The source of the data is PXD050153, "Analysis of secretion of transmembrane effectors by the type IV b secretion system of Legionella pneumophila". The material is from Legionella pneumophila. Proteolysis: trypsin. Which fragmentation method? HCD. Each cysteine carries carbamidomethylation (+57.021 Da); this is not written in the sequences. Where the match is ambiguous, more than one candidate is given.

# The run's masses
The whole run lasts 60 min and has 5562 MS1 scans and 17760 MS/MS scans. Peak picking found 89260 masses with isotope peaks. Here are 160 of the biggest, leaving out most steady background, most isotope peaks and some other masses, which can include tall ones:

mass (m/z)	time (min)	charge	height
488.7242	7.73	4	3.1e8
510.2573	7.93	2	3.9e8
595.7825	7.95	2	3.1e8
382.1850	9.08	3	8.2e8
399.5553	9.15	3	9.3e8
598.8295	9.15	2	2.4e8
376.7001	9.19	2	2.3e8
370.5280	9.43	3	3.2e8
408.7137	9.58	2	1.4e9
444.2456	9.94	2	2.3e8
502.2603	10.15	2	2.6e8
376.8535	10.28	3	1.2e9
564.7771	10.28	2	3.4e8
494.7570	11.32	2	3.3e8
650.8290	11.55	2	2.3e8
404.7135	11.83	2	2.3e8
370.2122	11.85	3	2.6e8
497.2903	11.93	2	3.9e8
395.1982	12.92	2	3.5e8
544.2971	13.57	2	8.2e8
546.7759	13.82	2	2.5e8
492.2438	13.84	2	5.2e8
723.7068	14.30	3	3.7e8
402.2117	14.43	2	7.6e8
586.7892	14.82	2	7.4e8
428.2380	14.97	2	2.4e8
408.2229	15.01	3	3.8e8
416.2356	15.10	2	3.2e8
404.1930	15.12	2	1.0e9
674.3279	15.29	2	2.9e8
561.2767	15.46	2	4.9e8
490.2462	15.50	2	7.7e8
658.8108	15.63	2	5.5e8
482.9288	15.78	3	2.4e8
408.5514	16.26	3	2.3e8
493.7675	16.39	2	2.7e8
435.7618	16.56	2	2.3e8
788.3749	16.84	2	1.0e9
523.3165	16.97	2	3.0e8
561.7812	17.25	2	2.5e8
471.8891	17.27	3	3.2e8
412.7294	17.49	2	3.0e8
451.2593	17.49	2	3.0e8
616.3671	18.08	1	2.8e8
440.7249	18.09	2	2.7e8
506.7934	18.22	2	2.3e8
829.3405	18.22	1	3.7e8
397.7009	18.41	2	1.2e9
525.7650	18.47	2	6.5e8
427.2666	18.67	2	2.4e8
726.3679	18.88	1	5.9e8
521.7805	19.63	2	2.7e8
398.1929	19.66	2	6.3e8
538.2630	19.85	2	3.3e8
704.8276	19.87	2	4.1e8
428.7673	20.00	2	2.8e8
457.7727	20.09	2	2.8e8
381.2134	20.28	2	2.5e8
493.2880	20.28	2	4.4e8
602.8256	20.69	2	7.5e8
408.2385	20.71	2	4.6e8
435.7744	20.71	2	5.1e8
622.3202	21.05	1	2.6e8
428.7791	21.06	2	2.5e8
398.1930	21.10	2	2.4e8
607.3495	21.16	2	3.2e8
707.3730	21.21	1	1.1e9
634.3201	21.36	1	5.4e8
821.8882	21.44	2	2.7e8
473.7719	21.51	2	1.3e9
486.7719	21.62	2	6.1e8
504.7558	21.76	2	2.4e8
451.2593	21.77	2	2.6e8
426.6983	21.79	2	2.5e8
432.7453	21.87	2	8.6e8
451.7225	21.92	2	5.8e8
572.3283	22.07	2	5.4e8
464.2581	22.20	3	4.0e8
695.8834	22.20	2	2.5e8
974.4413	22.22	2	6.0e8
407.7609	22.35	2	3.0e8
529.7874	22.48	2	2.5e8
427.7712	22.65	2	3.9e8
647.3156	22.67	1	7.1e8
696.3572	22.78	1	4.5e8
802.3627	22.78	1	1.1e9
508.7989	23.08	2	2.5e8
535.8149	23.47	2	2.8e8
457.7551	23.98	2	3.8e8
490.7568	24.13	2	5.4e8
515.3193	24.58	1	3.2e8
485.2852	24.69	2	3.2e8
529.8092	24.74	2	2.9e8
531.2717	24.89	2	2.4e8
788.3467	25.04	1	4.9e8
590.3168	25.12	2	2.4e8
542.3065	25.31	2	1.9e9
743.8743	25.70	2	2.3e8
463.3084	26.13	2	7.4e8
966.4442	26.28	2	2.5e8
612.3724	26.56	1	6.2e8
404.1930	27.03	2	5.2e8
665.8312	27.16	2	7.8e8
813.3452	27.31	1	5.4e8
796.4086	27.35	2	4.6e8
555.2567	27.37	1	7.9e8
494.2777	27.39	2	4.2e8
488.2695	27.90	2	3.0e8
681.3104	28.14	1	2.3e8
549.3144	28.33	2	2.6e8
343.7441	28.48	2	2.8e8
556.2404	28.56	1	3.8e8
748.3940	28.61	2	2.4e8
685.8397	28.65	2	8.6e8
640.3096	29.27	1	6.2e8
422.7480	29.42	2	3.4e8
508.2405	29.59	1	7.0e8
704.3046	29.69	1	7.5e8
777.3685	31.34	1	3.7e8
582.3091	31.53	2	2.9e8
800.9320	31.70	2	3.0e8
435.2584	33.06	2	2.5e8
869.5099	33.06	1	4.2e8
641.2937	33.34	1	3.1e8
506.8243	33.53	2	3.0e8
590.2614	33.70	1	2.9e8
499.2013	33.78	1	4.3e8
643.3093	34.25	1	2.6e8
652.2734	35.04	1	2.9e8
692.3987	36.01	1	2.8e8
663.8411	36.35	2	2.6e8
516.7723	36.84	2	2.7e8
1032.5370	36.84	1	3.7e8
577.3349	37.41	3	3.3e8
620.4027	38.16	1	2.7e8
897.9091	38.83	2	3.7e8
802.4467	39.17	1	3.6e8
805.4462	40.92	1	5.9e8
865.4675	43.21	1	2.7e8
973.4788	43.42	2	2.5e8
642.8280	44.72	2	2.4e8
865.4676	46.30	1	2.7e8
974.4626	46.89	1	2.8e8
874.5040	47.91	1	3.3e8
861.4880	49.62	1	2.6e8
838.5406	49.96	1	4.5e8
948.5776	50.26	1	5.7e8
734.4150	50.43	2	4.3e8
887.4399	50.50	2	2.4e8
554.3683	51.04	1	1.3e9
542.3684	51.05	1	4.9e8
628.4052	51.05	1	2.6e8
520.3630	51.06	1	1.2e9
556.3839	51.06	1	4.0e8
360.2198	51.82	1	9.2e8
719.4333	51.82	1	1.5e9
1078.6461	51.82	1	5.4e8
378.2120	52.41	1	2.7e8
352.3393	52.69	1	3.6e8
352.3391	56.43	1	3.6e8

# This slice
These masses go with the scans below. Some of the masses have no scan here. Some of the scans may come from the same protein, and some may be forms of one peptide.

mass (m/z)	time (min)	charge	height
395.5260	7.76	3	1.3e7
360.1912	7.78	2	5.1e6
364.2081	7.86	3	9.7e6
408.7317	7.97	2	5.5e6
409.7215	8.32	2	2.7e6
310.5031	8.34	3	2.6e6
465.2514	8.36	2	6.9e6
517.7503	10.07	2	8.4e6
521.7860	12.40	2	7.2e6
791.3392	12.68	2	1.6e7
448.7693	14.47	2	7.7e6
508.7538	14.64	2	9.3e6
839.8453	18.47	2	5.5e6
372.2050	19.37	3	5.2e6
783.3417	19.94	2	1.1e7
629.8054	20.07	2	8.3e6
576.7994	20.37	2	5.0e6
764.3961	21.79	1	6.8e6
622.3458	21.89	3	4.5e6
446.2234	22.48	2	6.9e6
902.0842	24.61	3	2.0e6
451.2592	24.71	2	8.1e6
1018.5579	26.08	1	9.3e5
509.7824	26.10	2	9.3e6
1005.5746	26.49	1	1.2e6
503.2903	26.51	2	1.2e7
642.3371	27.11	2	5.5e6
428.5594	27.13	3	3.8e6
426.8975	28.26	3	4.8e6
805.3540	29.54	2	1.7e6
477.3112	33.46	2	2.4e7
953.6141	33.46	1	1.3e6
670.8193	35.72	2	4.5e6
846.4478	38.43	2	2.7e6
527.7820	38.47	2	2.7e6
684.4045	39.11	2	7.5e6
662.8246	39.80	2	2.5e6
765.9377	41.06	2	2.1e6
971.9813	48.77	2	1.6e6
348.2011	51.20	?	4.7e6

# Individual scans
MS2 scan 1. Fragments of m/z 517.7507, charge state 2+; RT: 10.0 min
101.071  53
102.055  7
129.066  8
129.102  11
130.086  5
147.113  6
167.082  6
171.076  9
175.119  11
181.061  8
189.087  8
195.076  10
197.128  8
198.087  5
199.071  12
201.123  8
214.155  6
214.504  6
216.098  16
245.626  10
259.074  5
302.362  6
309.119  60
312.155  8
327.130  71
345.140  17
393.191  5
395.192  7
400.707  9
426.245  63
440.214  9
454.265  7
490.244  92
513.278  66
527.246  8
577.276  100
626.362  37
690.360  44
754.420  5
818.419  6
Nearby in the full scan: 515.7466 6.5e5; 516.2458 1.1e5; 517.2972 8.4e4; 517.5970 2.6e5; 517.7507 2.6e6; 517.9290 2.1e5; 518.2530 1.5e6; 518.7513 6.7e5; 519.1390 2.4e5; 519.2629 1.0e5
Best hit: ESQLSPAM[Oxidation]R
Reliability: 0.99
From: Lpg1148 family Dot/Icm T4SS effector (JBJ86_12130, A0AAN5PKP6)
Ions assigned: 101.071 [immonium Q], 102.055 [a1], 175.119 [y1], 189.087 [a2], 198.087 [int(SQ-H2O)], 199.071 [b2-H2O], 201.123 [int(LS)], 216.098 [int(SQ)], 245.626 [y4++], 327.130 [b3-H2O], 345.140 [b3], 393.191 [y3], 400.707 [y7-H2O++], 426.245 [y4-CH4SO], 440.214 [b4-H2O], 490.244 [y4], 513.278 [y5-CH4SO], 527.246 [b5-H2O], 577.276 [y5], 626.362 [y6-CH4SO], 690.360 [y6], 754.420 [y7-CH4SO], 818.419 [y7]

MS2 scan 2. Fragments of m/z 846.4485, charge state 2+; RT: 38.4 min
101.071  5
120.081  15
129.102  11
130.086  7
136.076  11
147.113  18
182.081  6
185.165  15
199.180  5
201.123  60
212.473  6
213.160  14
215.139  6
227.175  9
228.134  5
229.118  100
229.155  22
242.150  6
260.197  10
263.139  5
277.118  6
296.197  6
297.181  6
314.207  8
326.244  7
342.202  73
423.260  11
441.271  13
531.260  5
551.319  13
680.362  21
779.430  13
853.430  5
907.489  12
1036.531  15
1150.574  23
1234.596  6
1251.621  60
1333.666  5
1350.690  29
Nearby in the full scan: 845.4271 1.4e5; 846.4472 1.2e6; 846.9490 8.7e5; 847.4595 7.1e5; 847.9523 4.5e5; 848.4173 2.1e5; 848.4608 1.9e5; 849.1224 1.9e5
Best hit: DIIVTNEQVEQYLK
Reliability: 0.99
From: Chaperone SurA (surA, Q5ZYR3)
Ions assigned: 101.071 [immonium Q], 129.102 [y1-H2O], 130.086 [y1-NH3], 136.076 [immonium Y], 147.113 [y1], 185.165 [int(IV-CO)], 199.180 [int(II-CO)], 201.123 [a2], 213.160 [int(IV)], 227.175 [int(II)], 228.134 [int(QV)], 229.118 [b2], 260.197 [y2], 314.207 [a3], 326.244 [int(IIV)], 342.202 [b3], 423.260 [y3], 441.271 [b4], 551.319 [y4], 680.362 [y5], 779.430 [y6], 907.489 [y7], 1036.531 [y8], 1150.574 [y9], 1234.596 [y10-NH3], 1251.621 [y10], 1333.666 [y11-NH3], 1350.690 [y11]

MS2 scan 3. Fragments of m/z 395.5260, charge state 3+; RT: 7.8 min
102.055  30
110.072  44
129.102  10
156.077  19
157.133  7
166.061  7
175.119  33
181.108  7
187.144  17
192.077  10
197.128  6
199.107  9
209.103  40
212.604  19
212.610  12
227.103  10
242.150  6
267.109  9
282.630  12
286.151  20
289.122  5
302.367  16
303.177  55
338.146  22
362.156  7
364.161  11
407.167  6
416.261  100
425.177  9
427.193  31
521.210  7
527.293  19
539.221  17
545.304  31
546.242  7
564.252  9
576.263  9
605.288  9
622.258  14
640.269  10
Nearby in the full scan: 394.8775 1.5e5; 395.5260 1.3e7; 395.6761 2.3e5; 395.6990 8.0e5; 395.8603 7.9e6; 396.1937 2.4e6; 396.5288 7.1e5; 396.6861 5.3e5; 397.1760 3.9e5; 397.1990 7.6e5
Best hit: AHESNTEIQR
Reliability: 0.99
From: Lpg1148 family Dot/Icm T4SS effector (JBJ86_12130, A0AAN5PKP6)
Ions assigned: 102.055 [immonium E], 110.072 [immonium H], 175.119 [y1], 181.108 [a2], 209.103 [b2], 242.150 [int(IQ)], 267.109 [int(HE)], 286.151 [y2-NH3], 303.177 [y2], 338.146 [b3], 407.167 [b4-H2O], 416.261 [y3], 425.177 [b4], 521.210 [b5-H2O], 527.293 [y4-H2O], 539.221 [b5], 545.304 [y4], 622.258 [b6-H2O], 640.269 [b6]

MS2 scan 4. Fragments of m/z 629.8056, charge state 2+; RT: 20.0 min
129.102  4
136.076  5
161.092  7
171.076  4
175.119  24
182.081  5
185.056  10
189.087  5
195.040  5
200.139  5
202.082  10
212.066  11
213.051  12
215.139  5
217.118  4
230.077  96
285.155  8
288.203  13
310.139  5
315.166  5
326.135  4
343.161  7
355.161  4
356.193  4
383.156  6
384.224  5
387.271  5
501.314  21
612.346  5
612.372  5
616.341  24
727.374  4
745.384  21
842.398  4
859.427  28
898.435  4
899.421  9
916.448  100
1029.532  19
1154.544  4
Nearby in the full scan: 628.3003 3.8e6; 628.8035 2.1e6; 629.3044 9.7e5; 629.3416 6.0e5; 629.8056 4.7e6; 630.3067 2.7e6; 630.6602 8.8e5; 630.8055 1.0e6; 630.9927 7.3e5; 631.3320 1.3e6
Best hit: DNLGNEDNVLR
Reliability: 0.99
From: Lpg1148 family Dot/Icm T4SS effector (JBJ86_12130, A0AAN5PKP6)
Ions assigned: 175.119 [y1], 202.082 [a2], 212.066 [b2-H2O], 213.051 [b2-NH3], 230.077 [b2], 285.155 [int(NLG)], 288.203 [y2], 315.166 [a3], 326.135 [b3-NH3], 343.161 [b3], 383.156 [b4-NH3], 387.271 [y3], 501.314 [y4], 616.341 [y5], 727.374 [y6-H2O], 745.384 [y6], 842.398 [y7-NH3], 859.427 [y7], 898.435 [y8-H2O], 899.421 [y8-NH3], 916.448 [y8], 1029.532 [y9]

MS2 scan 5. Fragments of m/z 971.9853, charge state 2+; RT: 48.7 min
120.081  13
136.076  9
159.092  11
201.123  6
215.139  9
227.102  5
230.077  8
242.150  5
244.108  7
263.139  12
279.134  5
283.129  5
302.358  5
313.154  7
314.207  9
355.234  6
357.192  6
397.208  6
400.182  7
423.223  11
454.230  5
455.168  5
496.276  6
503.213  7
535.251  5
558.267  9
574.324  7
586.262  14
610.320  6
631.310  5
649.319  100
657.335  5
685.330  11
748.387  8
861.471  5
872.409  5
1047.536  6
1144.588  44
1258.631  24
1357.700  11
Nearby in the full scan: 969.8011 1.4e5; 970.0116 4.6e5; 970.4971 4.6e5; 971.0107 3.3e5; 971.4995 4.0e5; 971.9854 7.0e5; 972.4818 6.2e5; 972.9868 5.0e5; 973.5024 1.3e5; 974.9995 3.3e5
Best hit: GGDLGWVNPGELVPEFEK
Reliability: 0.99
From: Chaperone SurA (surA, Q5ZYR3)
Ions assigned: 120.081 [immonium F], 159.092 [immonium W], 227.102 [int(PE)], 230.077 [b3], 244.108 [int(GW)], 357.192 [int(LGW)], 397.208 [int(PGEL)], 400.182 [b5], 423.223 [y3], 496.276 [int(PGELV)], 503.213 [int(PEFE)], 558.267 [a6], 586.262 [b6], 631.310 [y5-H2O], 649.319 [y5], 657.335 [a7], 685.330 [b7], 748.387 [y6], 861.471 [y7], 1047.536 [y9], 1144.588 [y10], 1258.631 [y11], 1357.700 [y12]

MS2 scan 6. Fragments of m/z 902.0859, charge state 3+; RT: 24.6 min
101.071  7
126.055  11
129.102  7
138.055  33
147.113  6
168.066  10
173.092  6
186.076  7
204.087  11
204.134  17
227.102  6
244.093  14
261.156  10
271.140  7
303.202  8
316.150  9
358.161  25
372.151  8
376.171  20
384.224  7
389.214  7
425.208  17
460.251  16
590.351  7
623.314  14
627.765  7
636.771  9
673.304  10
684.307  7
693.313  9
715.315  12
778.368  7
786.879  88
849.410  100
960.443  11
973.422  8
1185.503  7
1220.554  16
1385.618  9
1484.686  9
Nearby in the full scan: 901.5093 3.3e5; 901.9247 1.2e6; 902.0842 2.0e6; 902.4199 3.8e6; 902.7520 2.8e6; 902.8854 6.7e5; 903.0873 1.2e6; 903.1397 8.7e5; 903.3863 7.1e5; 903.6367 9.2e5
Best hit: EDESQLRDPDSLVDQQPEYAQNK
Reliability: 0.99
From: Ubiquinol-cytochrome c reductase iron-sulfur subunit (petA, A0A2S6EVI5)
Ions assigned: 101.071 [immonium Q], 129.102 [y1-H2O], 147.113 [y1], 227.102 [int(PE)], 244.093 [int(DQ)], 261.156 [y2], 316.150 [int(DSL)], 372.151 [int(DQQ)], 389.214 [y3], 425.208 [y7++], 460.251 [y4], 623.314 [y5], 627.765 [b11-H2O++], 636.771 [b11++], 684.307 [b12-H2O++], 693.313 [b12++], 849.410 [y7], 960.443 [y8-NH3], 973.422 [b8], 1185.503 [b10], 1220.554 [y10], 1385.618 [b12], 1484.686 [b13]

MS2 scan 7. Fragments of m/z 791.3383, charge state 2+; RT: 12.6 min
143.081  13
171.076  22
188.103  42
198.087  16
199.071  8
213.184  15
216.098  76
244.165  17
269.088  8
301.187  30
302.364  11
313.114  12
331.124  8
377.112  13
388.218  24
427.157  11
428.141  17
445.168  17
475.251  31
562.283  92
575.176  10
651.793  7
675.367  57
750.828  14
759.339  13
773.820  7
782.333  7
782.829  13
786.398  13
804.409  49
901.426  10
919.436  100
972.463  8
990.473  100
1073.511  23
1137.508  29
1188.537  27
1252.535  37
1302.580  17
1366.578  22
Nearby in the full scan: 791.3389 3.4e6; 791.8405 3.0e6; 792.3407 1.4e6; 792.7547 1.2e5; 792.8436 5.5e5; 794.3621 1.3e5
Best hit: NTNDM[Oxidation]ADELSSSGPK
Reliability: 0.99
From: Lpg1148 family Dot/Icm T4SS effector (JBJ86_12130, A0AAN5PKP6)
Ions assigned: 188.103 [a2], 198.087 [b2-H2O], 199.071 [b2-NH3], 216.098 [b2], 244.165 [y2], 301.187 [y3], 313.114 [b3-NH3], 331.124 [int(TND)], 377.112 [int(NDM[Oxidation])], 388.218 [y4], 427.157 [b4-H2O], 428.141 [b4-NH3], 445.168 [b4], 475.251 [y5], 562.283 [y6], 575.176 [b5-NH3], 675.367 [y7], 759.339 [precursor-CH4SO++], 782.333 [precursor-H2O++], 782.829 [precursor-NH3++], 786.398 [y8-H2O], 804.409 [y8], 901.426 [y9-H2O], 919.436 [y9], 972.463 [y10-H2O], 990.473 [y10], 1073.511 [y11-CH4SO], 1137.508 [y11], 1188.537 [y12-CH4SO], 1252.535 [y12], 1302.580 [y13-CH4SO], 1366.578 [y13]

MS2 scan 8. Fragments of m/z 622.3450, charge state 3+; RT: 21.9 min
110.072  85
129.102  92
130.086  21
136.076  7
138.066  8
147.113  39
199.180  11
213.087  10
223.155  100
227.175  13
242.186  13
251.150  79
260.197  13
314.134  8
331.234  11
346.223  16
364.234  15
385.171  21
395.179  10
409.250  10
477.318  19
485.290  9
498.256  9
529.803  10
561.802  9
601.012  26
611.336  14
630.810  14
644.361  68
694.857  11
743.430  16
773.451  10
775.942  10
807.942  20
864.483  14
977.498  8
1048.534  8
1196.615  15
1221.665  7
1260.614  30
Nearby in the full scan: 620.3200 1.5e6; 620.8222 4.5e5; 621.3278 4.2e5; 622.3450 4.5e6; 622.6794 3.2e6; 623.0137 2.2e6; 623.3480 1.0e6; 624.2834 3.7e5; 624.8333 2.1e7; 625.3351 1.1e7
Best hit: HILLKPDASM[Oxidation]VPSEAIK
Reliability: 0.99
From: Chaperone SurA (surA, Q5ZYR3)
Ions assigned: 110.072 [immonium H], 129.102 [y1-H2O], 130.086 [y1-NH3], 147.113 [y1], 199.180 [int(IL-CO)], 213.087 [int(PD)], 223.155 [a2], 227.175 [int(IL)], 242.186 [y2-H2O], 251.150 [b2], 260.197 [y2], 314.134 [int(PSE)], 331.234 [y3], 346.223 [b3-H2O], 364.234 [b3], 385.171 [int(PSEA)], 409.250 [b7++], 477.318 [b4], 498.256 [int(PSEAI)], 561.802 [b10++], 601.012 [precursor-CH4SO+++], 611.336 [b11++], 630.810 [y12++], 644.361 [y6], 694.857 [y13++], 743.430 [y7], 775.942 [y15-CH4SO++], 807.942 [y15++], 864.483 [y16++], 977.498 [y9], 1048.534 [y10], 1196.615 [y12-CH4SO], 1221.665 [b11], 1260.614 [y12]

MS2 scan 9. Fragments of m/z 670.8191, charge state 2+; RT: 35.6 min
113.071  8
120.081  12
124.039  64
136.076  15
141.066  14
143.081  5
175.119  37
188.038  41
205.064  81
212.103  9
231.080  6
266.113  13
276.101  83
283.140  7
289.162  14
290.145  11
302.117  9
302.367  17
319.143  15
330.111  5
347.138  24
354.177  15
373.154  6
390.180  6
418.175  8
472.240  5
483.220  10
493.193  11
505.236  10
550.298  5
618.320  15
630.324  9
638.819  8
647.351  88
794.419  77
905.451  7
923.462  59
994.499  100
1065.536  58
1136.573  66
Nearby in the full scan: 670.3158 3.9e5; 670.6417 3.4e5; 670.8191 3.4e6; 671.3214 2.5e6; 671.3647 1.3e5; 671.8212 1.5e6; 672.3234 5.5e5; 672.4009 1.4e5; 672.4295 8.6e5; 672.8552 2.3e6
Best hit: GM[Oxidation]AAAEFPFIDR
Reliability: 0.99
From: 1-acyl-sn-glycerol-3-phosphate acyltransferase (C3928_03415, A0A2S6F637)
Ions assigned: 120.081 [immonium F], 141.066 [b2-CH4SO], 143.081 [int(AA)], 175.119 [y1], 205.064 [b2], 212.103 [b3-CH4SO], 276.101 [b3], 283.140 [b4-CH4SO], 290.145 [y2], 319.143 [a4], 347.138 [b4], 354.177 [b5-CH4SO], 390.180 [a5], 418.175 [b5], 483.220 [b6-CH4SO], 550.298 [y4], 630.324 [y5-NH3], 638.819 [precursor-CH4SO++], 647.351 [y5], 794.419 [y6], 905.451 [y7-H2O], 923.462 [y7], 994.499 [y8], 1065.536 [y9], 1136.573 [y10]

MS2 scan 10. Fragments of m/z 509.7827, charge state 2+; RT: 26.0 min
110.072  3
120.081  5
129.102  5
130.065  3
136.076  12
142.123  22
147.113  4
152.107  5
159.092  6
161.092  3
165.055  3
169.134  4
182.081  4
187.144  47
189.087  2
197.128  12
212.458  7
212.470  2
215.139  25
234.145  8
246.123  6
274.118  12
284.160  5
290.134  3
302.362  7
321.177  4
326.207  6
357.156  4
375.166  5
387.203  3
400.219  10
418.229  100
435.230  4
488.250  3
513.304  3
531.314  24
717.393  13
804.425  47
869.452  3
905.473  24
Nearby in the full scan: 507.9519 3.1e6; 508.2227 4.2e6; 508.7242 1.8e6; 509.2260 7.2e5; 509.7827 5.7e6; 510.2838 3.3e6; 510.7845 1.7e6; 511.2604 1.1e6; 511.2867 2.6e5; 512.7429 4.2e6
Best hit: ITSWLPSSK
Reliability: 0.99
From: Ubiquinol-cytochrome c reductase iron-sulfur subunit (petA, A0A2S6EVI5)
Ions assigned: 129.102 [y1-H2O], 147.113 [y1], 159.092 [immonium W], 161.092 [int(TS-CO)], 187.144 [a2], 189.087 [int(TS)], 197.128 [b2-H2O], 215.139 [b2], 234.145 [y2], 246.123 [int(SW-CO)], 274.118 [int(SW)], 284.160 [b3-H2O], 321.177 [y3], 357.156 [int(TSW-H2O)], 375.166 [int(TSW)], 387.203 [int(SWL)], 400.219 [y4-H2O], 418.229 [y4], 488.250 [b4], 513.304 [y5-H2O], 531.314 [y5], 717.393 [y6], 804.425 [y7], 905.473 [y8]

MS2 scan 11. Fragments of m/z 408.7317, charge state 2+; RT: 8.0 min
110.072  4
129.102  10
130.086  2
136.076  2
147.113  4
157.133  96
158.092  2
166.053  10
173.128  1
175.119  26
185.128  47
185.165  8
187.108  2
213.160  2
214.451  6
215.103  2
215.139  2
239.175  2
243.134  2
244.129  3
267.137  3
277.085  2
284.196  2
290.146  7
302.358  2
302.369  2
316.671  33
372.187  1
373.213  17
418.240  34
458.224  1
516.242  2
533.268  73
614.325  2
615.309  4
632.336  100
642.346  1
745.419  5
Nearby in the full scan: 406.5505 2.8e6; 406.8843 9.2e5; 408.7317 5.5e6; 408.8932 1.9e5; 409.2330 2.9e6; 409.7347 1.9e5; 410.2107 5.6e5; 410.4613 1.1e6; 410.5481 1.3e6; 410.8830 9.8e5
Best hit: ALVDKDR
Reliability: 0.99
From: Lpg1148 family Dot/Icm T4SS effector (JBJ86_12130, A0AAN5PKP6)
Ions assigned: 157.133 [a2], 158.092 [y1-NH3], 175.119 [y1], 185.128 [b2], 185.165 [int(LV-CO)], 187.108 [int(VD-CO)], 213.160 [int(LV)], 215.103 [int(VD)], 244.129 [int(DK)], 267.137 [y4++], 284.196 [b3], 290.146 [y2], 316.671 [y5++], 373.213 [y6++], 418.240 [y3], 458.224 [int(VDKD)], 516.242 [y4-NH3], 533.268 [y4], 614.325 [y5-H2O], 615.309 [y5-NH3], 632.336 [y5], 642.346 [b6], 745.419 [y6]

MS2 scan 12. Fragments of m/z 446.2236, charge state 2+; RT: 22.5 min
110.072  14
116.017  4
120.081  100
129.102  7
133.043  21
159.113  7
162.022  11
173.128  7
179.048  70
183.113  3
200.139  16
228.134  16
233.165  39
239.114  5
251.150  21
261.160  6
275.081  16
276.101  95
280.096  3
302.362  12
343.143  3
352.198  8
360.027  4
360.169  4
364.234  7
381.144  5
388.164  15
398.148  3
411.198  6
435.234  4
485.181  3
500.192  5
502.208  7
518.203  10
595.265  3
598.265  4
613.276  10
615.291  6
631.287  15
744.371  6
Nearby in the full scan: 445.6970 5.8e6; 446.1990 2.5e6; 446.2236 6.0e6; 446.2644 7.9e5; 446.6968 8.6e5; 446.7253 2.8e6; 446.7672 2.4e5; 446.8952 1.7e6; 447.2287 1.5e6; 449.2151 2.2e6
Best hit: FLLHTTC
Reliability: 0.99
From: Ubiquinol-cytochrome c reductase iron-sulfur subunit (petA, A0A2S6EVI5)
Ions assigned: 110.072 [immonium H], 120.081 [immonium F], 133.043 [immonium C(cam)], 179.048 [y1], 233.165 [a2], 239.114 [int(HT)], 251.150 [int(LH)], 261.160 [b2], 280.096 [y2], 352.198 [int(LHT)], 364.234 [int(LLH)], 381.144 [y3], 500.192 [y4-H2O], 518.203 [y4], 613.276 [y5-H2O], 631.287 [y5], 744.371 [y6]

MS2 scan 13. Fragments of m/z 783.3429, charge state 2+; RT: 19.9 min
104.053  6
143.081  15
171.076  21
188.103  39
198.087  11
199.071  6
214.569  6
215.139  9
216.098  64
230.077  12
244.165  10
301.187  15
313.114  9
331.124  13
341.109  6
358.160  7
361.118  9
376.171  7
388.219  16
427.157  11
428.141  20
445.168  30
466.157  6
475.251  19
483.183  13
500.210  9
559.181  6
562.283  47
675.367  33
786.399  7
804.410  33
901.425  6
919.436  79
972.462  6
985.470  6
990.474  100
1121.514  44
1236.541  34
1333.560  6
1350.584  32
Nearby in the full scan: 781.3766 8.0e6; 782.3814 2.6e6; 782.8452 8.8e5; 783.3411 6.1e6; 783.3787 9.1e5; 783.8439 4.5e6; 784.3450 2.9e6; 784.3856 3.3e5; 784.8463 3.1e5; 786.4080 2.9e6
Against scan 7, the neutral mass is about 15.99 Da lighter. Shared peaks include scan 7's y3, y4, y5, y6, y7, y8, y9 and y10. Shifted by that mass: that scan's y11 to 1121.514, y12 to 1236.541, y13 to 1350.584.
Best hit: NTNDMADELSSSGPK
Reliability: 0.99
From: Lpg1148 family Dot/Icm T4SS effector (JBJ86_12130, A0AAN5PKP6)
Ions assigned: 104.053 [immonium M], 188.103 [a2], 198.087 [b2-H2O], 199.071 [b2-NH3], 216.098 [b2], 230.077 [int(ND)], 244.165 [y2], 301.187 [y3], 313.114 [b3-NH3], 331.124 [int(TND)], 358.160 [int(DEL)], 361.118 [int(NDM)], 388.219 [y4], 427.157 [b4-H2O], 428.141 [b4-NH3], 445.168 [b4], 475.251 [y5], 559.181 [b5-NH3], 562.283 [y6], 675.367 [y7], 786.399 [y8-H2O], 804.410 [y8], 901.425 [y9-H2O], 919.436 [y9], 972.462 [y10-H2O], 990.474 [y10], 1121.514 [y11], 1236.541 [y12], 1333.560 [y13-NH3], 1350.584 [y13]

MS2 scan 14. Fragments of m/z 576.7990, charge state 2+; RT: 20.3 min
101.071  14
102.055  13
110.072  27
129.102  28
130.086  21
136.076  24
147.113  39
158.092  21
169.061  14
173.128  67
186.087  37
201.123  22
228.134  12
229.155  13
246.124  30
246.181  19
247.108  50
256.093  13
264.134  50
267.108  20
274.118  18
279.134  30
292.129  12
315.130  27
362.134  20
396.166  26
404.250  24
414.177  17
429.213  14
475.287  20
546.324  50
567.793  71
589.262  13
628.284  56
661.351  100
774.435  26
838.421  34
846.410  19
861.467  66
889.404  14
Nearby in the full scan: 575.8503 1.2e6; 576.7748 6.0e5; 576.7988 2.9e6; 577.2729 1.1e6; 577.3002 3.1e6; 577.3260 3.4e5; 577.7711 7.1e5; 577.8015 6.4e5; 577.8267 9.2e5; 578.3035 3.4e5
Best hit: QYSLDAASAVK
Reliability: 0.99
From: Chaperone SurA (surA, Q5ZYR3)
Ions assigned: 101.071 [a1], 129.102 [y1-H2O], 130.086 [y1-NH3], 136.076 [immonium Y], 147.113 [y1], 173.128 [int(SL-CO)], 201.123 [int(SL)], 229.155 [y2-NH3], 246.181 [y2], 264.134 [a2], 274.118 [b2-H2O], 292.129 [b2], 362.134 [b3-NH3], 404.250 [y4], 475.287 [y5], 546.324 [y6], 567.793 [precursor-H2O++], 589.262 [b5-H2O], 661.351 [y7], 774.435 [y8], 861.467 [y9], 889.404 [b9-H2O]

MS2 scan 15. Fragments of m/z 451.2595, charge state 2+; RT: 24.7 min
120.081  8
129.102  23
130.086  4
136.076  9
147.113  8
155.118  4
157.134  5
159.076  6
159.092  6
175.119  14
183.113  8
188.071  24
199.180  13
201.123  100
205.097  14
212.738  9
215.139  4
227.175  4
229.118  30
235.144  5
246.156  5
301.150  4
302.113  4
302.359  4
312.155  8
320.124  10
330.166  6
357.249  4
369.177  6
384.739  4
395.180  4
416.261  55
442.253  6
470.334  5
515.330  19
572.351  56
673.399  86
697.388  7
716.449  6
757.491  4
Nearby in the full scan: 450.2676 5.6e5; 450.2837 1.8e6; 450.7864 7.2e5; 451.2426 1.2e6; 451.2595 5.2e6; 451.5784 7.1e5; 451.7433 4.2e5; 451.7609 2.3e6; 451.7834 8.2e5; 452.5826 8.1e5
Best hit: no confident match

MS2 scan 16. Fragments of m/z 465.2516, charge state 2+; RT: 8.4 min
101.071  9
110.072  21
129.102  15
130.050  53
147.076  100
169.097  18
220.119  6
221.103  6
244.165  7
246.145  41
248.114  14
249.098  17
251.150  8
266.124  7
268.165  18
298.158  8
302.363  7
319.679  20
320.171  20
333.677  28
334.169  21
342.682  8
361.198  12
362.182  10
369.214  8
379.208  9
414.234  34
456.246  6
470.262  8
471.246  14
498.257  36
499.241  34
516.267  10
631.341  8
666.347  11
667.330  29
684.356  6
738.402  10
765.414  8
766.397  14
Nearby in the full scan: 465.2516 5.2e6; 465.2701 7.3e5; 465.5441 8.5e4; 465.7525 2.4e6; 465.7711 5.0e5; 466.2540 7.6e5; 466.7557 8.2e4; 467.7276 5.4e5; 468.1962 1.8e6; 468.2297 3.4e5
Best hit: QHIHPAVQ
Reliability: 0.98
From: Lpg1148 family Dot/Icm T4SS effector (JBJ86_12130, A0AAN5PKP6)
Ions assigned: 101.071 [a1], 110.072 [immonium H], 130.050 [y1-NH3], 147.076 [y1], 169.097 [int(PA)], 246.145 [y2], 248.114 [b2-H2O], 249.098 [b2-NH3], 251.150 [int(HI)], 266.124 [b2], 268.165 [int(PAV)], 298.158 [b5-H2O++], 333.677 [b6-H2O++], 334.169 [b6-NH3++], 342.682 [b6++], 361.198 [b3-H2O], 362.182 [b3-NH3], 379.208 [b3], 414.234 [y4], 456.246 [precursor-H2O++], 498.257 [b4-H2O], 499.241 [b4-NH3], 516.267 [b4], 666.347 [b6-H2O], 667.330 [b6-NH3], 684.356 [b6], 765.414 [b7-H2O], 766.397 [b7-NH3]

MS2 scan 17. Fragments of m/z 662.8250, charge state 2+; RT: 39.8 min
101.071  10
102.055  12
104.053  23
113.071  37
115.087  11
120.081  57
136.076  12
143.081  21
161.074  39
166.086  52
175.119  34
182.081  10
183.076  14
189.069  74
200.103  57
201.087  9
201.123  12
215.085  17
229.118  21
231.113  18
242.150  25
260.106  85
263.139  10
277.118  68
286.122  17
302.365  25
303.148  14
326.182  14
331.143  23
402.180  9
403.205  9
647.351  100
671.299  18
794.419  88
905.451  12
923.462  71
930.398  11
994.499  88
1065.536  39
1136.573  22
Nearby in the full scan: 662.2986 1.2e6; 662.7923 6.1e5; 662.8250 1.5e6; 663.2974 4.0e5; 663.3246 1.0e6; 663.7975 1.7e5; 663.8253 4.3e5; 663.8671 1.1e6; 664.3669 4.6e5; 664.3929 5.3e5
Relative to scan 9, this peptide measures about 15.99 Da lighter. The peaks in common include that scan's y1, y5, y6, y7, y8, y9 and y10. Shifted by that mass: that scan's b2 to 189.069, b3 to 260.106, b4 to 331.143, b5 to 402.180.
Best hit: GMAAAEFPFIDR
Reliability: 0.99
From: 1-acyl-sn-glycerol-3-phosphate acyltransferase (C3928_03415, A0A2S6F637)
Ions assigned: 102.055 [immonium E], 104.053 [immonium M], 115.087 [int(AA-CO)], 120.081 [immonium F], 143.081 [int(AA)], 161.074 [a2], 175.119 [y1], 183.076 [int(AE-H2O)], 189.069 [b2], 201.087 [int(AE)], 201.123 [int(ID-CO)], 229.118 [int(ID)], 260.106 [b3], 277.118 [int(EF)], 303.148 [a4], 331.143 [b4], 402.180 [b5], 647.351 [y5], 794.419 [y6], 905.451 [y7-H2O], 923.462 [y7], 994.499 [y8], 1065.536 [y9], 1136.573 [y10]

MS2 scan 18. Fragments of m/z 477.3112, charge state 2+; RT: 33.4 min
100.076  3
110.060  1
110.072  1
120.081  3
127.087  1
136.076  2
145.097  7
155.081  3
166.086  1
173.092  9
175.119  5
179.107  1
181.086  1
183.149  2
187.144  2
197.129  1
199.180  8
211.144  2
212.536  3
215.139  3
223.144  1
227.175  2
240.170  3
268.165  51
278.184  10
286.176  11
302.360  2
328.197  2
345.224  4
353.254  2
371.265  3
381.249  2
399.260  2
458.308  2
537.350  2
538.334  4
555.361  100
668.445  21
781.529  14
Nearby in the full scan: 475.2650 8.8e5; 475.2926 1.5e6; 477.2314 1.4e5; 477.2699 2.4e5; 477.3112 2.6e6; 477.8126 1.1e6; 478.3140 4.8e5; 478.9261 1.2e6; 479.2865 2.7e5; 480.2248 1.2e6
Best hit: ATIIPIGIR
Reliability: 0.99
From: 1-acyl-sn-glycerol-3-phosphate acyltransferase (C3928_03415, A0A2S6F637)
Ions assigned: 145.097 [a2], 155.081 [b2-H2O], 173.092 [b2], 175.119 [y1], 183.149 [int(IP-CO)], 187.144 [int(TI-CO)], 197.129 [int(TI-H2O)], 199.180 [int(II-CO)], 211.144 [int(IP)], 215.139 [int(TI)], 227.175 [int(II)], 268.165 [b3-H2O], 278.184 [y5++], 286.176 [b3], 328.197 [y3-NH3], 345.224 [y3], 371.265 [a4], 381.249 [b4-H2O], 399.260 [b4], 458.308 [y4], 538.334 [y5-NH3], 555.361 [y5], 668.445 [y6], 781.529 [y7]

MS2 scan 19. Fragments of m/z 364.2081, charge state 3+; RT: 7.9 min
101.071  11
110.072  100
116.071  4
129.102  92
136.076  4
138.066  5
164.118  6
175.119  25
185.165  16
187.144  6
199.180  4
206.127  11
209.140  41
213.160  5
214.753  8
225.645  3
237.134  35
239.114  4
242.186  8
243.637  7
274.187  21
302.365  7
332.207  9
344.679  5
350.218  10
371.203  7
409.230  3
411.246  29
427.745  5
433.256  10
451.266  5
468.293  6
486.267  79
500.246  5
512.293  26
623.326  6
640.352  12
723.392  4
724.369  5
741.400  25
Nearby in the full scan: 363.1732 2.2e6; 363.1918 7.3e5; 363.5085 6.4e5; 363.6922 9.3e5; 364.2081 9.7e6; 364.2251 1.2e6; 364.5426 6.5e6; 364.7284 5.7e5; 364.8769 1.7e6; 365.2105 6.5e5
Best hit: HVITQTHVR
Reliability: 0.99
From: Chaperone SurA (surA, Q5ZYR3)
Ions assigned: 101.071 [immonium Q], 110.072 [immonium H], 175.119 [y1], 185.165 [int(VI-CO)], 206.127 [y3++], 209.140 [a2], 213.160 [int(VI)], 237.134 [b2], 239.114 [int(TH)], 274.187 [y2], 332.207 [b3-H2O], 350.218 [b3], 371.203 [y6++], 411.246 [y3], 427.745 [y7++], 433.256 [b4-H2O], 451.266 [b4], 512.293 [y4], 623.326 [y5-NH3], 640.352 [y5], 723.392 [y6-H2O], 724.369 [y6-NH3], 741.400 [y6]

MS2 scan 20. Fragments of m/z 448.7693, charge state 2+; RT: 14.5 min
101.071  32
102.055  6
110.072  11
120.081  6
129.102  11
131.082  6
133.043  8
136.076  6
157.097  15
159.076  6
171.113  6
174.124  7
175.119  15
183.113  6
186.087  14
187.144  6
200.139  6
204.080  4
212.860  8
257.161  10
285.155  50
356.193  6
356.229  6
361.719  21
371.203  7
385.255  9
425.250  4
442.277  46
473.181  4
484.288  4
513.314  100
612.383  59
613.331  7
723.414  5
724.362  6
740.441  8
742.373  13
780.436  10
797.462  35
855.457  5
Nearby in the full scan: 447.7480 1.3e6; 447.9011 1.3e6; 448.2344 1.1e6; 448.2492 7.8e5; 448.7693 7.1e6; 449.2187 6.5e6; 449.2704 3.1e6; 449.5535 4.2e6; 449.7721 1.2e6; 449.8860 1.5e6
Best hit: VGQVAGPIR
Reliability: 0.99
From: Chaperone SurA (surA, Q5ZYR3)
Ions assigned: 101.071 [immonium Q], 129.102 [a2], 157.097 [b2], 171.113 [int(VA)], 175.119 [y1], 186.087 [int(GQ)], 257.161 [y5++], 285.155 [b3], 356.193 [int(GQVA)], 385.255 [y3], 425.250 [y4-NH3], 442.277 [y4], 513.314 [y5], 612.383 [y6], 723.414 [y7-NH3], 740.441 [y7], 780.436 [y8-NH3], 797.462 [y8]

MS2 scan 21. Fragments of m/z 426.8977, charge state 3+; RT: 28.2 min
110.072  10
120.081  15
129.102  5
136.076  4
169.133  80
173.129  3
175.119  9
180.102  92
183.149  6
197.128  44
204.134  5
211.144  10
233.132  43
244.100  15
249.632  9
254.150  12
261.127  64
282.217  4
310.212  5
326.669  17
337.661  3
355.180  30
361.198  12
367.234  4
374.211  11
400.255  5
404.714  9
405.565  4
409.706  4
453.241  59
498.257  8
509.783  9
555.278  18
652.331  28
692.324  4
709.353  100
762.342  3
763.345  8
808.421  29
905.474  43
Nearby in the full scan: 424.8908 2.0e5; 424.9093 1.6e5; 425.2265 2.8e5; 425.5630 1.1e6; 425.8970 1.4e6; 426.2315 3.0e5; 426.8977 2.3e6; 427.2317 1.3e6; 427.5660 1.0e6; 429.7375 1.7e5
Best hit: IM[Oxidation]IPVGPGHWR
Reliability: 0.99
From: Lpg1148 family Dot/Icm T4SS effector (JBJ86_12130, A0AAN5PKP6)
Ions assigned: 110.072 [immonium H], 175.119 [y1], 183.149 [int(IP-CO)], 197.128 [b2-CH4SO], 211.144 [int(IP)], 233.132 [a2], 249.632 [y3++], 254.150 [int(PVG)], 261.127 [b2], 310.212 [b3-CH4SO], 326.669 [y5++], 355.180 [y6++], 361.198 [y2], 367.234 [int(IPVG)], 374.211 [b3], 404.714 [y7++], 405.565 [precursor-CH4SO+++], 453.241 [y8++], 498.257 [y3], 509.783 [y9++], 555.278 [y4], 652.331 [y5], 692.324 [y6-NH3], 709.353 [y6], 808.421 [y7], 905.474 [y8]

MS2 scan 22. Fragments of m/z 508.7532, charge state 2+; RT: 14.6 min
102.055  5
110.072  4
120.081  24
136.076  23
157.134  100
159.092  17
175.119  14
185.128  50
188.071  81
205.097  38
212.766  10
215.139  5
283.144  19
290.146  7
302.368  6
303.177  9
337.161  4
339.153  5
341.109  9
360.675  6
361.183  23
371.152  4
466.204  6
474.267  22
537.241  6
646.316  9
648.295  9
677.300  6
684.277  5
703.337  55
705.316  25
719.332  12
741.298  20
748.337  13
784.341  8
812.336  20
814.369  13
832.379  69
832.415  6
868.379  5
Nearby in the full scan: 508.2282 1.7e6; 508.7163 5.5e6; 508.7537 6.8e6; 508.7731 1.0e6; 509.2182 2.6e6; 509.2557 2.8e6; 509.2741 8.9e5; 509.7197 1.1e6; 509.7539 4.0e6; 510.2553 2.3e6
Best hit: ALEGGDLGER
Reliability: 0.99
From: Chaperone SurA (surA, Q5ZYR3)
Ions assigned: 102.055 [immonium E], 157.134 [a2], 175.119 [y1], 185.128 [b2], 361.183 [y3], 474.267 [y4], 646.316 [y6], 703.337 [y7], 814.369 [y8-H2O], 832.379 [y8]

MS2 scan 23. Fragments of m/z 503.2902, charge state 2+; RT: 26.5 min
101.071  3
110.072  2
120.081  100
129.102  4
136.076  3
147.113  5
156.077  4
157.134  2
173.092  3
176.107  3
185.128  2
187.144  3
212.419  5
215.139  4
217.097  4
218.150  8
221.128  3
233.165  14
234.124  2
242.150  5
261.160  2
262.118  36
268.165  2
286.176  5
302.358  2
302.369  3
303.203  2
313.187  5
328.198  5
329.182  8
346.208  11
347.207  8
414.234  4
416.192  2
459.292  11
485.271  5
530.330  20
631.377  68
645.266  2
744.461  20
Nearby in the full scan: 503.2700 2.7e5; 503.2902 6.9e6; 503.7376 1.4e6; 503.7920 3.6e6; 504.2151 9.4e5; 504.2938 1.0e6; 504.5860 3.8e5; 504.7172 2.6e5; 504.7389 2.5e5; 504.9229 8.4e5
Best hit: GGFITAIQAK
Reliability: 0.99
From: 1-acyl-sn-glycerol-3-phosphate acyltransferase (C3928_03415, A0A2S6F637)
Ions assigned: 101.071 [immonium Q], 120.081 [immonium F], 129.102 [y1-H2O], 147.113 [y1], 157.134 [int(AI-CO)], 173.092 [int(TA)], 185.128 [int(AI)], 187.144 [int(IT-CO)], 215.139 [int(IT)], 218.150 [y2], 233.165 [int(FI-CO)], 234.124 [a3], 242.150 [int(IQ)], 261.160 [int(FI)], 262.118 [b3], 268.165 [int(ITA-H2O)], 286.176 [int(ITA)], 313.187 [int(AIQ)], 328.198 [y3-H2O], 329.182 [y3-NH3], 346.208 [y3], 414.234 [int(TAIQ)], 459.292 [y4], 530.330 [y5], 631.377 [y6], 744.461 [y7]

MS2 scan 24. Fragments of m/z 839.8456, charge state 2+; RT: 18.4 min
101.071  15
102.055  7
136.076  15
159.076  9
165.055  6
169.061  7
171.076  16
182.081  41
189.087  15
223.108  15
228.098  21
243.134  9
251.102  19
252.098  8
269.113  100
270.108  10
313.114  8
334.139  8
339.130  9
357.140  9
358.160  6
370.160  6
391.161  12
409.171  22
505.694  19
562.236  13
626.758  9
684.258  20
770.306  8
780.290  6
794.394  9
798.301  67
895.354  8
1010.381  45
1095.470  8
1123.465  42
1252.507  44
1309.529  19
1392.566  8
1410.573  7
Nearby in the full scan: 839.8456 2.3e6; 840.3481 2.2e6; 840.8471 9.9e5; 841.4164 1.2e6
Best hit: DSQSEHNPDLEGTSY
Reliability: 0.99
From: Lpg1148 family Dot/Icm T4SS effector (JBJ86_12130, A0AAN5PKP6)
Ions assigned: 101.071 [immonium Q], 102.055 [immonium E], 136.076 [immonium Y], 159.076 [int(GT)], 171.076 [int(TS-H2O)], 182.081 [y1], 189.087 [int(TS)], 243.134 [int(LE)], 251.102 [y2-H2O], 269.113 [y2], 313.114 [b3-H2O], 358.160 [int(DLE)], 370.160 [y3], 409.171 [y4-H2O], 505.694 [b9++], 562.236 [b10++], 626.758 [b11++], 684.258 [b6], 770.306 [a7], 780.290 [b7-H2O], 798.301 [b7], 895.354 [b8], 1010.381 [b9], 1095.470 [a10], 1123.465 [b10], 1252.507 [b11], 1309.529 [b12], 1392.566 [b13-H2O], 1410.573 [b13]

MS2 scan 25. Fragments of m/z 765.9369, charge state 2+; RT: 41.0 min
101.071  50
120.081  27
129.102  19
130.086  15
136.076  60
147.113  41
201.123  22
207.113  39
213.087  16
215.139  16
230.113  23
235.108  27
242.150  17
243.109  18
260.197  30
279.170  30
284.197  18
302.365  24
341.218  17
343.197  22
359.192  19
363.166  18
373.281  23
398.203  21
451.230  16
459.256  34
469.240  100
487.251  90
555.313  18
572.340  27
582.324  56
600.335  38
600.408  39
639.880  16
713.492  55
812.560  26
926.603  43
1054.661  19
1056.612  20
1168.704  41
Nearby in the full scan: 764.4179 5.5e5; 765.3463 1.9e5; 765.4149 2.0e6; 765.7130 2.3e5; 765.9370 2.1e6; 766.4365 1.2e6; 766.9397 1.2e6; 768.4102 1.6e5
Best hit: YAQNQNVINLLIK
Reliability: 0.99
From: Lpg1148 family Dot/Icm T4SS effector (JBJ86_12130, A0AAN5PKP6)
Ions assigned: 101.071 [immonium Q], 129.102 [y1-H2O], 130.086 [y1-NH3], 136.076 [immonium Y], 147.113 [y1], 207.113 [a2], 235.108 [b2], 260.197 [y2], 341.218 [int(INL)], 363.166 [b3], 373.281 [y3], 600.408 [y5], 713.492 [y6], 812.560 [y7], 926.603 [y8], 1054.661 [y9], 1168.704 [y10]

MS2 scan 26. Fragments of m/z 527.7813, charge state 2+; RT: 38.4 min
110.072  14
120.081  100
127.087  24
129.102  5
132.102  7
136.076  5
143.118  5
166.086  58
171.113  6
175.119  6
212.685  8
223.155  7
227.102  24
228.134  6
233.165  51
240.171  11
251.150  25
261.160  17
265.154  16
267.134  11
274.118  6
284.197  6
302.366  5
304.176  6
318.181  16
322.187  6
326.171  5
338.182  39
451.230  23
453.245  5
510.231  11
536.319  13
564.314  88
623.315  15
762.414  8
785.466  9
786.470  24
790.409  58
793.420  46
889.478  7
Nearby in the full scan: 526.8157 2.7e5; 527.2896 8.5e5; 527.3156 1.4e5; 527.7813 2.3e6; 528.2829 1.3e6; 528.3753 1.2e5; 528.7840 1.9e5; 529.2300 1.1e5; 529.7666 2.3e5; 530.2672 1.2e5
Best hit: HLAELPEVF
Reliability: 0.99
From: Chaperone SurA (surA, Q5ZYR3)
Ions assigned: 110.072 [immonium H], 120.081 [immonium F], 166.086 [y1], 223.155 [a2], 227.102 [int(PE)], 251.150 [b2], 265.154 [y2], 304.176 [b3-H2O], 322.187 [b3], 326.171 [int(PEV)], 451.230 [b4], 536.319 [a5], 564.314 [b5], 762.414 [a7], 790.409 [b7], 889.478 [b8]

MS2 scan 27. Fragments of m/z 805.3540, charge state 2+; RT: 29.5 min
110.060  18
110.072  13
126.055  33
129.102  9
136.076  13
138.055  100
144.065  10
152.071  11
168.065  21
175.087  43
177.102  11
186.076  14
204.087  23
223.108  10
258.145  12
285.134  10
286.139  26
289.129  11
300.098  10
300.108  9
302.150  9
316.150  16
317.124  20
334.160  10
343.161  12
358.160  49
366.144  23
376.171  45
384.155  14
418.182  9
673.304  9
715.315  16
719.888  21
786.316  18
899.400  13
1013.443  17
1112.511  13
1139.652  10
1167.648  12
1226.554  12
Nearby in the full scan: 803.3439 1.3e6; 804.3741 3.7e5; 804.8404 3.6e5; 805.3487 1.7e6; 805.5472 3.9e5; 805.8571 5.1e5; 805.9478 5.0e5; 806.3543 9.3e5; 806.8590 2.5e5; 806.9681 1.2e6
Best hit: no peptide assigned

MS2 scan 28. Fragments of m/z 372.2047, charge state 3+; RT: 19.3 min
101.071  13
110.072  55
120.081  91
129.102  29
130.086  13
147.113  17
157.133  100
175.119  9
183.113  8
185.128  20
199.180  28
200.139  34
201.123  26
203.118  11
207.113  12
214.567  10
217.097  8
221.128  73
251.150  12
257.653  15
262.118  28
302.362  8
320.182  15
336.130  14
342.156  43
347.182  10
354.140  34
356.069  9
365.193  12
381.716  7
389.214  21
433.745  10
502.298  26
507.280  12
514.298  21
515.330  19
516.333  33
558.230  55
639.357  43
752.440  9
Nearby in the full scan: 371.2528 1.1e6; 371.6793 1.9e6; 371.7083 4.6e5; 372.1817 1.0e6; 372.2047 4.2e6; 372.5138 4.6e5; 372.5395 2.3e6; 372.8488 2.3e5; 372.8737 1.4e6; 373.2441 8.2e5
Best hit: TFNIHLNQK
Reliability: 0.99
From: 1-acyl-sn-glycerol-3-phosphate acyltransferase (C3928_03415, A0A2S6F637)
Ions assigned: 101.071 [immonium Q], 110.072 [immonium H], 120.081 [immonium F], 129.102 [y1-H2O], 130.086 [y1-NH3], 147.113 [y1], 221.128 [a2], 320.182 [y5++], 365.193 [int(NIH)], 389.214 [y3], 433.745 [y7++], 502.298 [y4], 507.280 [y8++], 639.357 [y5], 752.440 [y6]

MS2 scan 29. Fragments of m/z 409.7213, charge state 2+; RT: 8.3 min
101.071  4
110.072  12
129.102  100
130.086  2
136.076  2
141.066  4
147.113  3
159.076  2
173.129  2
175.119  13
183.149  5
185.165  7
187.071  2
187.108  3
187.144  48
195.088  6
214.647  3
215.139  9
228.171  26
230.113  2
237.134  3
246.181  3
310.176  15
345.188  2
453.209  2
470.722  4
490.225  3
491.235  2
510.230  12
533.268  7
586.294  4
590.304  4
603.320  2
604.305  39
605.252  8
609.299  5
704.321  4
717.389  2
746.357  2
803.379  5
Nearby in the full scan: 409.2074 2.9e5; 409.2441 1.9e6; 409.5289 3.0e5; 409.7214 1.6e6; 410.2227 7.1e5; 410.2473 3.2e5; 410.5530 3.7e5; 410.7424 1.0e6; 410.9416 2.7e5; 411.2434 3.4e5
Best hit: TLATQER
Reliability: 0.98
From: Lpg1148 family Dot/Icm T4SS effector (JBJ86_12130, A0AAN5PKP6)
Ions assigned: 101.071 [immonium Q], 175.119 [y1], 187.144 [a2], 215.139 [b2], 533.268 [y4], 586.294 [y5-H2O], 604.305 [y5], 717.389 [y6]

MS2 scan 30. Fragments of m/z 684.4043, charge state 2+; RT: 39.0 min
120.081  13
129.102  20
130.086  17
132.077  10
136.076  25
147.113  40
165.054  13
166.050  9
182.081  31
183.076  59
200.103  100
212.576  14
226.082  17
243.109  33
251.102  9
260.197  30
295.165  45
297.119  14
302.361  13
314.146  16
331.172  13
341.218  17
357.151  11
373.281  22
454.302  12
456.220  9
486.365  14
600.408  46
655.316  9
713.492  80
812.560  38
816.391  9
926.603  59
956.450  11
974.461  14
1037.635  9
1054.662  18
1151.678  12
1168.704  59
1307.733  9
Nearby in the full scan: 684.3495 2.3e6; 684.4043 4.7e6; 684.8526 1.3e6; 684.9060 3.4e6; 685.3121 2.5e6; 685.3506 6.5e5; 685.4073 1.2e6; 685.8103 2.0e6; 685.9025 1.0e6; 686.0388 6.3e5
Against scan 25, this peptide measures about 163.07 Da lighter. The peaks in common include scan 25's y2, y3, y5, y6, y7, y8, y9 and y10. Shifted by that mass: scan 25's b3 to 200.103 (b2 here).
Best hit: AQNQNVINLLIK
Reliability: 0.99
From: Lpg1148 family Dot/Icm T4SS effector (JBJ86_12130, A0AAN5PKP6)
Ions assigned: 129.102 [y1-H2O], 130.086 [y1-NH3], 147.113 [y1], 183.076 [b2-NH3], 200.103 [b2], 243.109 [int(QN)], 260.197 [y2], 297.119 [b3-NH3], 314.146 [b3], 341.218 [int(INL)], 357.151 [int(NQN)], 373.281 [y3], 454.302 [int(INLL)], 456.220 [int(NQNV)], 486.365 [y4], 600.408 [y5], 655.316 [b6], 713.492 [y6], 812.560 [y7], 926.603 [y8], 1037.635 [y9-NH3], 1054.662 [y9], 1151.678 [y10-NH3], 1168.704 [y10]

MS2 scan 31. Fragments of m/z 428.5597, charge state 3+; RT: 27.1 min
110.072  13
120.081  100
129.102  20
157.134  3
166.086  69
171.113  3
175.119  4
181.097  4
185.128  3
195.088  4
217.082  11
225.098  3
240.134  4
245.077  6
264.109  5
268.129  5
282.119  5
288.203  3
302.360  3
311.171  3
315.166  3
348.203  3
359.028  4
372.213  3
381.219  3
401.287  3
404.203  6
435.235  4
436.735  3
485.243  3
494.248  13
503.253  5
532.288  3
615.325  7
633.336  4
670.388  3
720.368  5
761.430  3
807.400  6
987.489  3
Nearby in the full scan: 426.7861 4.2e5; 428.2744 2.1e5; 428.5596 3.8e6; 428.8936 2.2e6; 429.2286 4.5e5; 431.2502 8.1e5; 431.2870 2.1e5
Best hit: DEKPIHSPTLF
Reliability: 0.99
From: Lpg1148 family Dot/Icm T4SS effector (JBJ86_12130, A0AAN5PKP6)
Ions assigned: 110.072 [immonium H], 120.081 [immonium F], 166.086 [y1], 217.082 [a2], 225.098 [int(HS)], 245.077 [b2], 348.203 [int(PIH)], 404.203 [b7++], 435.235 [int(PIHS)], 494.248 [b9-H2O++], 503.253 [b9++], 532.288 [int(PIHSP)], 633.336 [int(PIHSPT)], 720.368 [b6], 807.400 [b7], 987.489 [b9-H2O]

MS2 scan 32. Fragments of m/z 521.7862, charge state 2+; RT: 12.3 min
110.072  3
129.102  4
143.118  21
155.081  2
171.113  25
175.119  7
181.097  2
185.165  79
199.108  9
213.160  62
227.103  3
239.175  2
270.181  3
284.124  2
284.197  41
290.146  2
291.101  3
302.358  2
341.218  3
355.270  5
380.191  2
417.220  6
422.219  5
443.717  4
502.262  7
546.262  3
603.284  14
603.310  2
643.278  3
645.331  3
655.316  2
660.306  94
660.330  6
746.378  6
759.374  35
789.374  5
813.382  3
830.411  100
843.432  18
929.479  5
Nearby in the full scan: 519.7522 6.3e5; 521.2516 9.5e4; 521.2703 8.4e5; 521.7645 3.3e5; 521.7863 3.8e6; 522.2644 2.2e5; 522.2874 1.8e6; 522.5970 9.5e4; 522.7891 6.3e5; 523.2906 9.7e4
Best hit: LVAVGGENQR
Reliability: 0.99
From: Chaperone SurA (surA, Q5ZYR3)
Ions assigned: 143.118 [int(VA-CO)], 171.113 [int(VA)], 175.119 [y1], 185.165 [a2], 213.160 [b2], 270.181 [int(VAV)], 284.197 [b3], 380.191 [y7++], 417.220 [y3], 546.262 [y4], 603.284 [y5], 643.278 [y6-NH3], 660.306 [y6], 759.374 [y7], 813.382 [y8-NH3], 830.411 [y8], 929.479 [y9]

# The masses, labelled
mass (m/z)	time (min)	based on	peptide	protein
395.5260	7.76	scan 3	AHESNTEIQR	Lpg1148 family Dot/Icm T4SS effector (A0AAN5PKP6)
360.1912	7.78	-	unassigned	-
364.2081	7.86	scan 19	HVITQTHVR	surA
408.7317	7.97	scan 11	ALVDKDR	Lpg1148 family Dot/Icm T4SS effector (A0AAN5PKP6)
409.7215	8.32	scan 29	TLATQER	Lpg1148 family Dot/Icm T4SS effector (A0AAN5PKP6)
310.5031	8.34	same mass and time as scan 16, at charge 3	QHIHPAVQ	Lpg1148 family Dot/Icm T4SS effector (A0AAN5PKP6)
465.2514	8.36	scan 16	QHIHPAVQ	Lpg1148 family Dot/Icm T4SS effector (A0AAN5PKP6)
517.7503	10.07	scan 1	ESQLSPAM[Oxidation]R	Lpg1148 family Dot/Icm T4SS effector (A0AAN5PKP6)
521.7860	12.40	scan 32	LVAVGGENQR	surA
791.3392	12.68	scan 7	NTNDM[Oxidation]ADELSSSGPK	Lpg1148 family Dot/Icm T4SS effector (A0AAN5PKP6)
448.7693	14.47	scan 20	VGQVAGPIR	surA
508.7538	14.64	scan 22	ALEGGDLGER	surA
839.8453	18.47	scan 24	DSQSEHNPDLEGTSY	Lpg1148 family Dot/Icm T4SS effector (A0AAN5PKP6)
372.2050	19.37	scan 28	TFNIHLNQK	1-acyl-sn-glycerol-3-phosphate acyltransferase (A0A2S6F637)
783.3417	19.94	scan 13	NTNDMADELSSSGPK	Lpg1148 family Dot/Icm T4SS effector (A0AAN5PKP6)
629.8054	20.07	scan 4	DNLGNEDNVLR	Lpg1148 family Dot/Icm T4SS effector (A0AAN5PKP6)
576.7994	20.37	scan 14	QYSLDAASAVK	surA
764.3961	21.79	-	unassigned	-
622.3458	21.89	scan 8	HILLKPDASM[Oxidation]VPSEAIK	surA
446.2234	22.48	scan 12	FLLHTTC	petA
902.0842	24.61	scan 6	EDESQLRDPDSLVDQQPEYAQNK	petA
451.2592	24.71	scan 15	unassigned	-
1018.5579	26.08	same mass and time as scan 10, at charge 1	ITSWLPSSK	petA
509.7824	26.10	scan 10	ITSWLPSSK	petA
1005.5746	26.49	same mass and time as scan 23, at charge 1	GGFITAIQAK	1-acyl-sn-glycerol-3-phosphate acyltransferase (A0A2S6F637)
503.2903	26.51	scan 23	GGFITAIQAK	1-acyl-sn-glycerol-3-phosphate acyltransferase (A0A2S6F637)
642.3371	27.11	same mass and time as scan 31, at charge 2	DEKPIHSPTLF	Lpg1148 family Dot/Icm T4SS effector (A0AAN5PKP6)
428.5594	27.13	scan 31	DEKPIHSPTLF	Lpg1148 family Dot/Icm T4SS effector (A0AAN5PKP6)
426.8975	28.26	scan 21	IM[Oxidation]IPVGPGHWR	Lpg1148 family Dot/Icm T4SS effector (A0AAN5PKP6)
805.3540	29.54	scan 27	unassigned	-
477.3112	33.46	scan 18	ATIIPIGIR	1-acyl-sn-glycerol-3-phosphate acyltransferase (A0A2S6F637)
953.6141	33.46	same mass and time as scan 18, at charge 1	ATIIPIGIR	1-acyl-sn-glycerol-3-phosphate acyltransferase (A0A2S6F637)
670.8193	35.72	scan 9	GM[Oxidation]AAAEFPFIDR	1-acyl-sn-glycerol-3-phosphate acyltransferase (A0A2S6F637)
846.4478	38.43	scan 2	DIIVTNEQVEQYLK	surA
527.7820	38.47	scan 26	HLAELPEVF	surA
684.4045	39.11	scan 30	AQNQNVINLLIK	Lpg1148 family Dot/Icm T4SS effector (A0AAN5PKP6)
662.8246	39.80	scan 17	GMAAAEFPFIDR	1-acyl-sn-glycerol-3-phosphate acyltransferase (A0A2S6F637)
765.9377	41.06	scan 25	YAQNQNVINLLIK	Lpg1148 family Dot/Icm T4SS effector (A0AAN5PKP6)
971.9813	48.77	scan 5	GGDLGWVNPGELVPEFEK	surA
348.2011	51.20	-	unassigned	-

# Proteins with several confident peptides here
- Scans 1, 3, 4, 7, 11, 13, 16, 21, 24, 25, 29, 30 and 31: 12 peptides of Lpg1148 family Dot/Icm T4SS effector (JBJ86_12130, A0AAN5PKP6). These scans cover residues 55-67, 71-85, 175-185, 283-293, 302-308, 311-318, 363-371, 441-450, 469-479 and 481-502 of its 503 residues.
- Scans 2, 5, 8, 14, 19, 20, 22, 26 and 32: 9 peptides of Chaperone SurA (surA, Q5ZYR3). These scans cover residues 148-161, 224-242, 251-259, 269-304 and 325-353 of its 429 residues.
- Scans 6, 10 and 12: 3 peptides of Ubiquinol-cytochrome c reductase iron-sulfur subunit (petA, A0A2S6EVI5). These scans cover residues 27-33, 48-56 and 102-124 of its 208 residues.
- Scans 9, 17, 18, 23 and 28: 4 peptides of 1-acyl-sn-glycerol-3-phosphate acyltransferase (C3928_03415, A0A2S6F637). These scans cover residues 130-141, 184-202 and 212-220 of its 257 residues.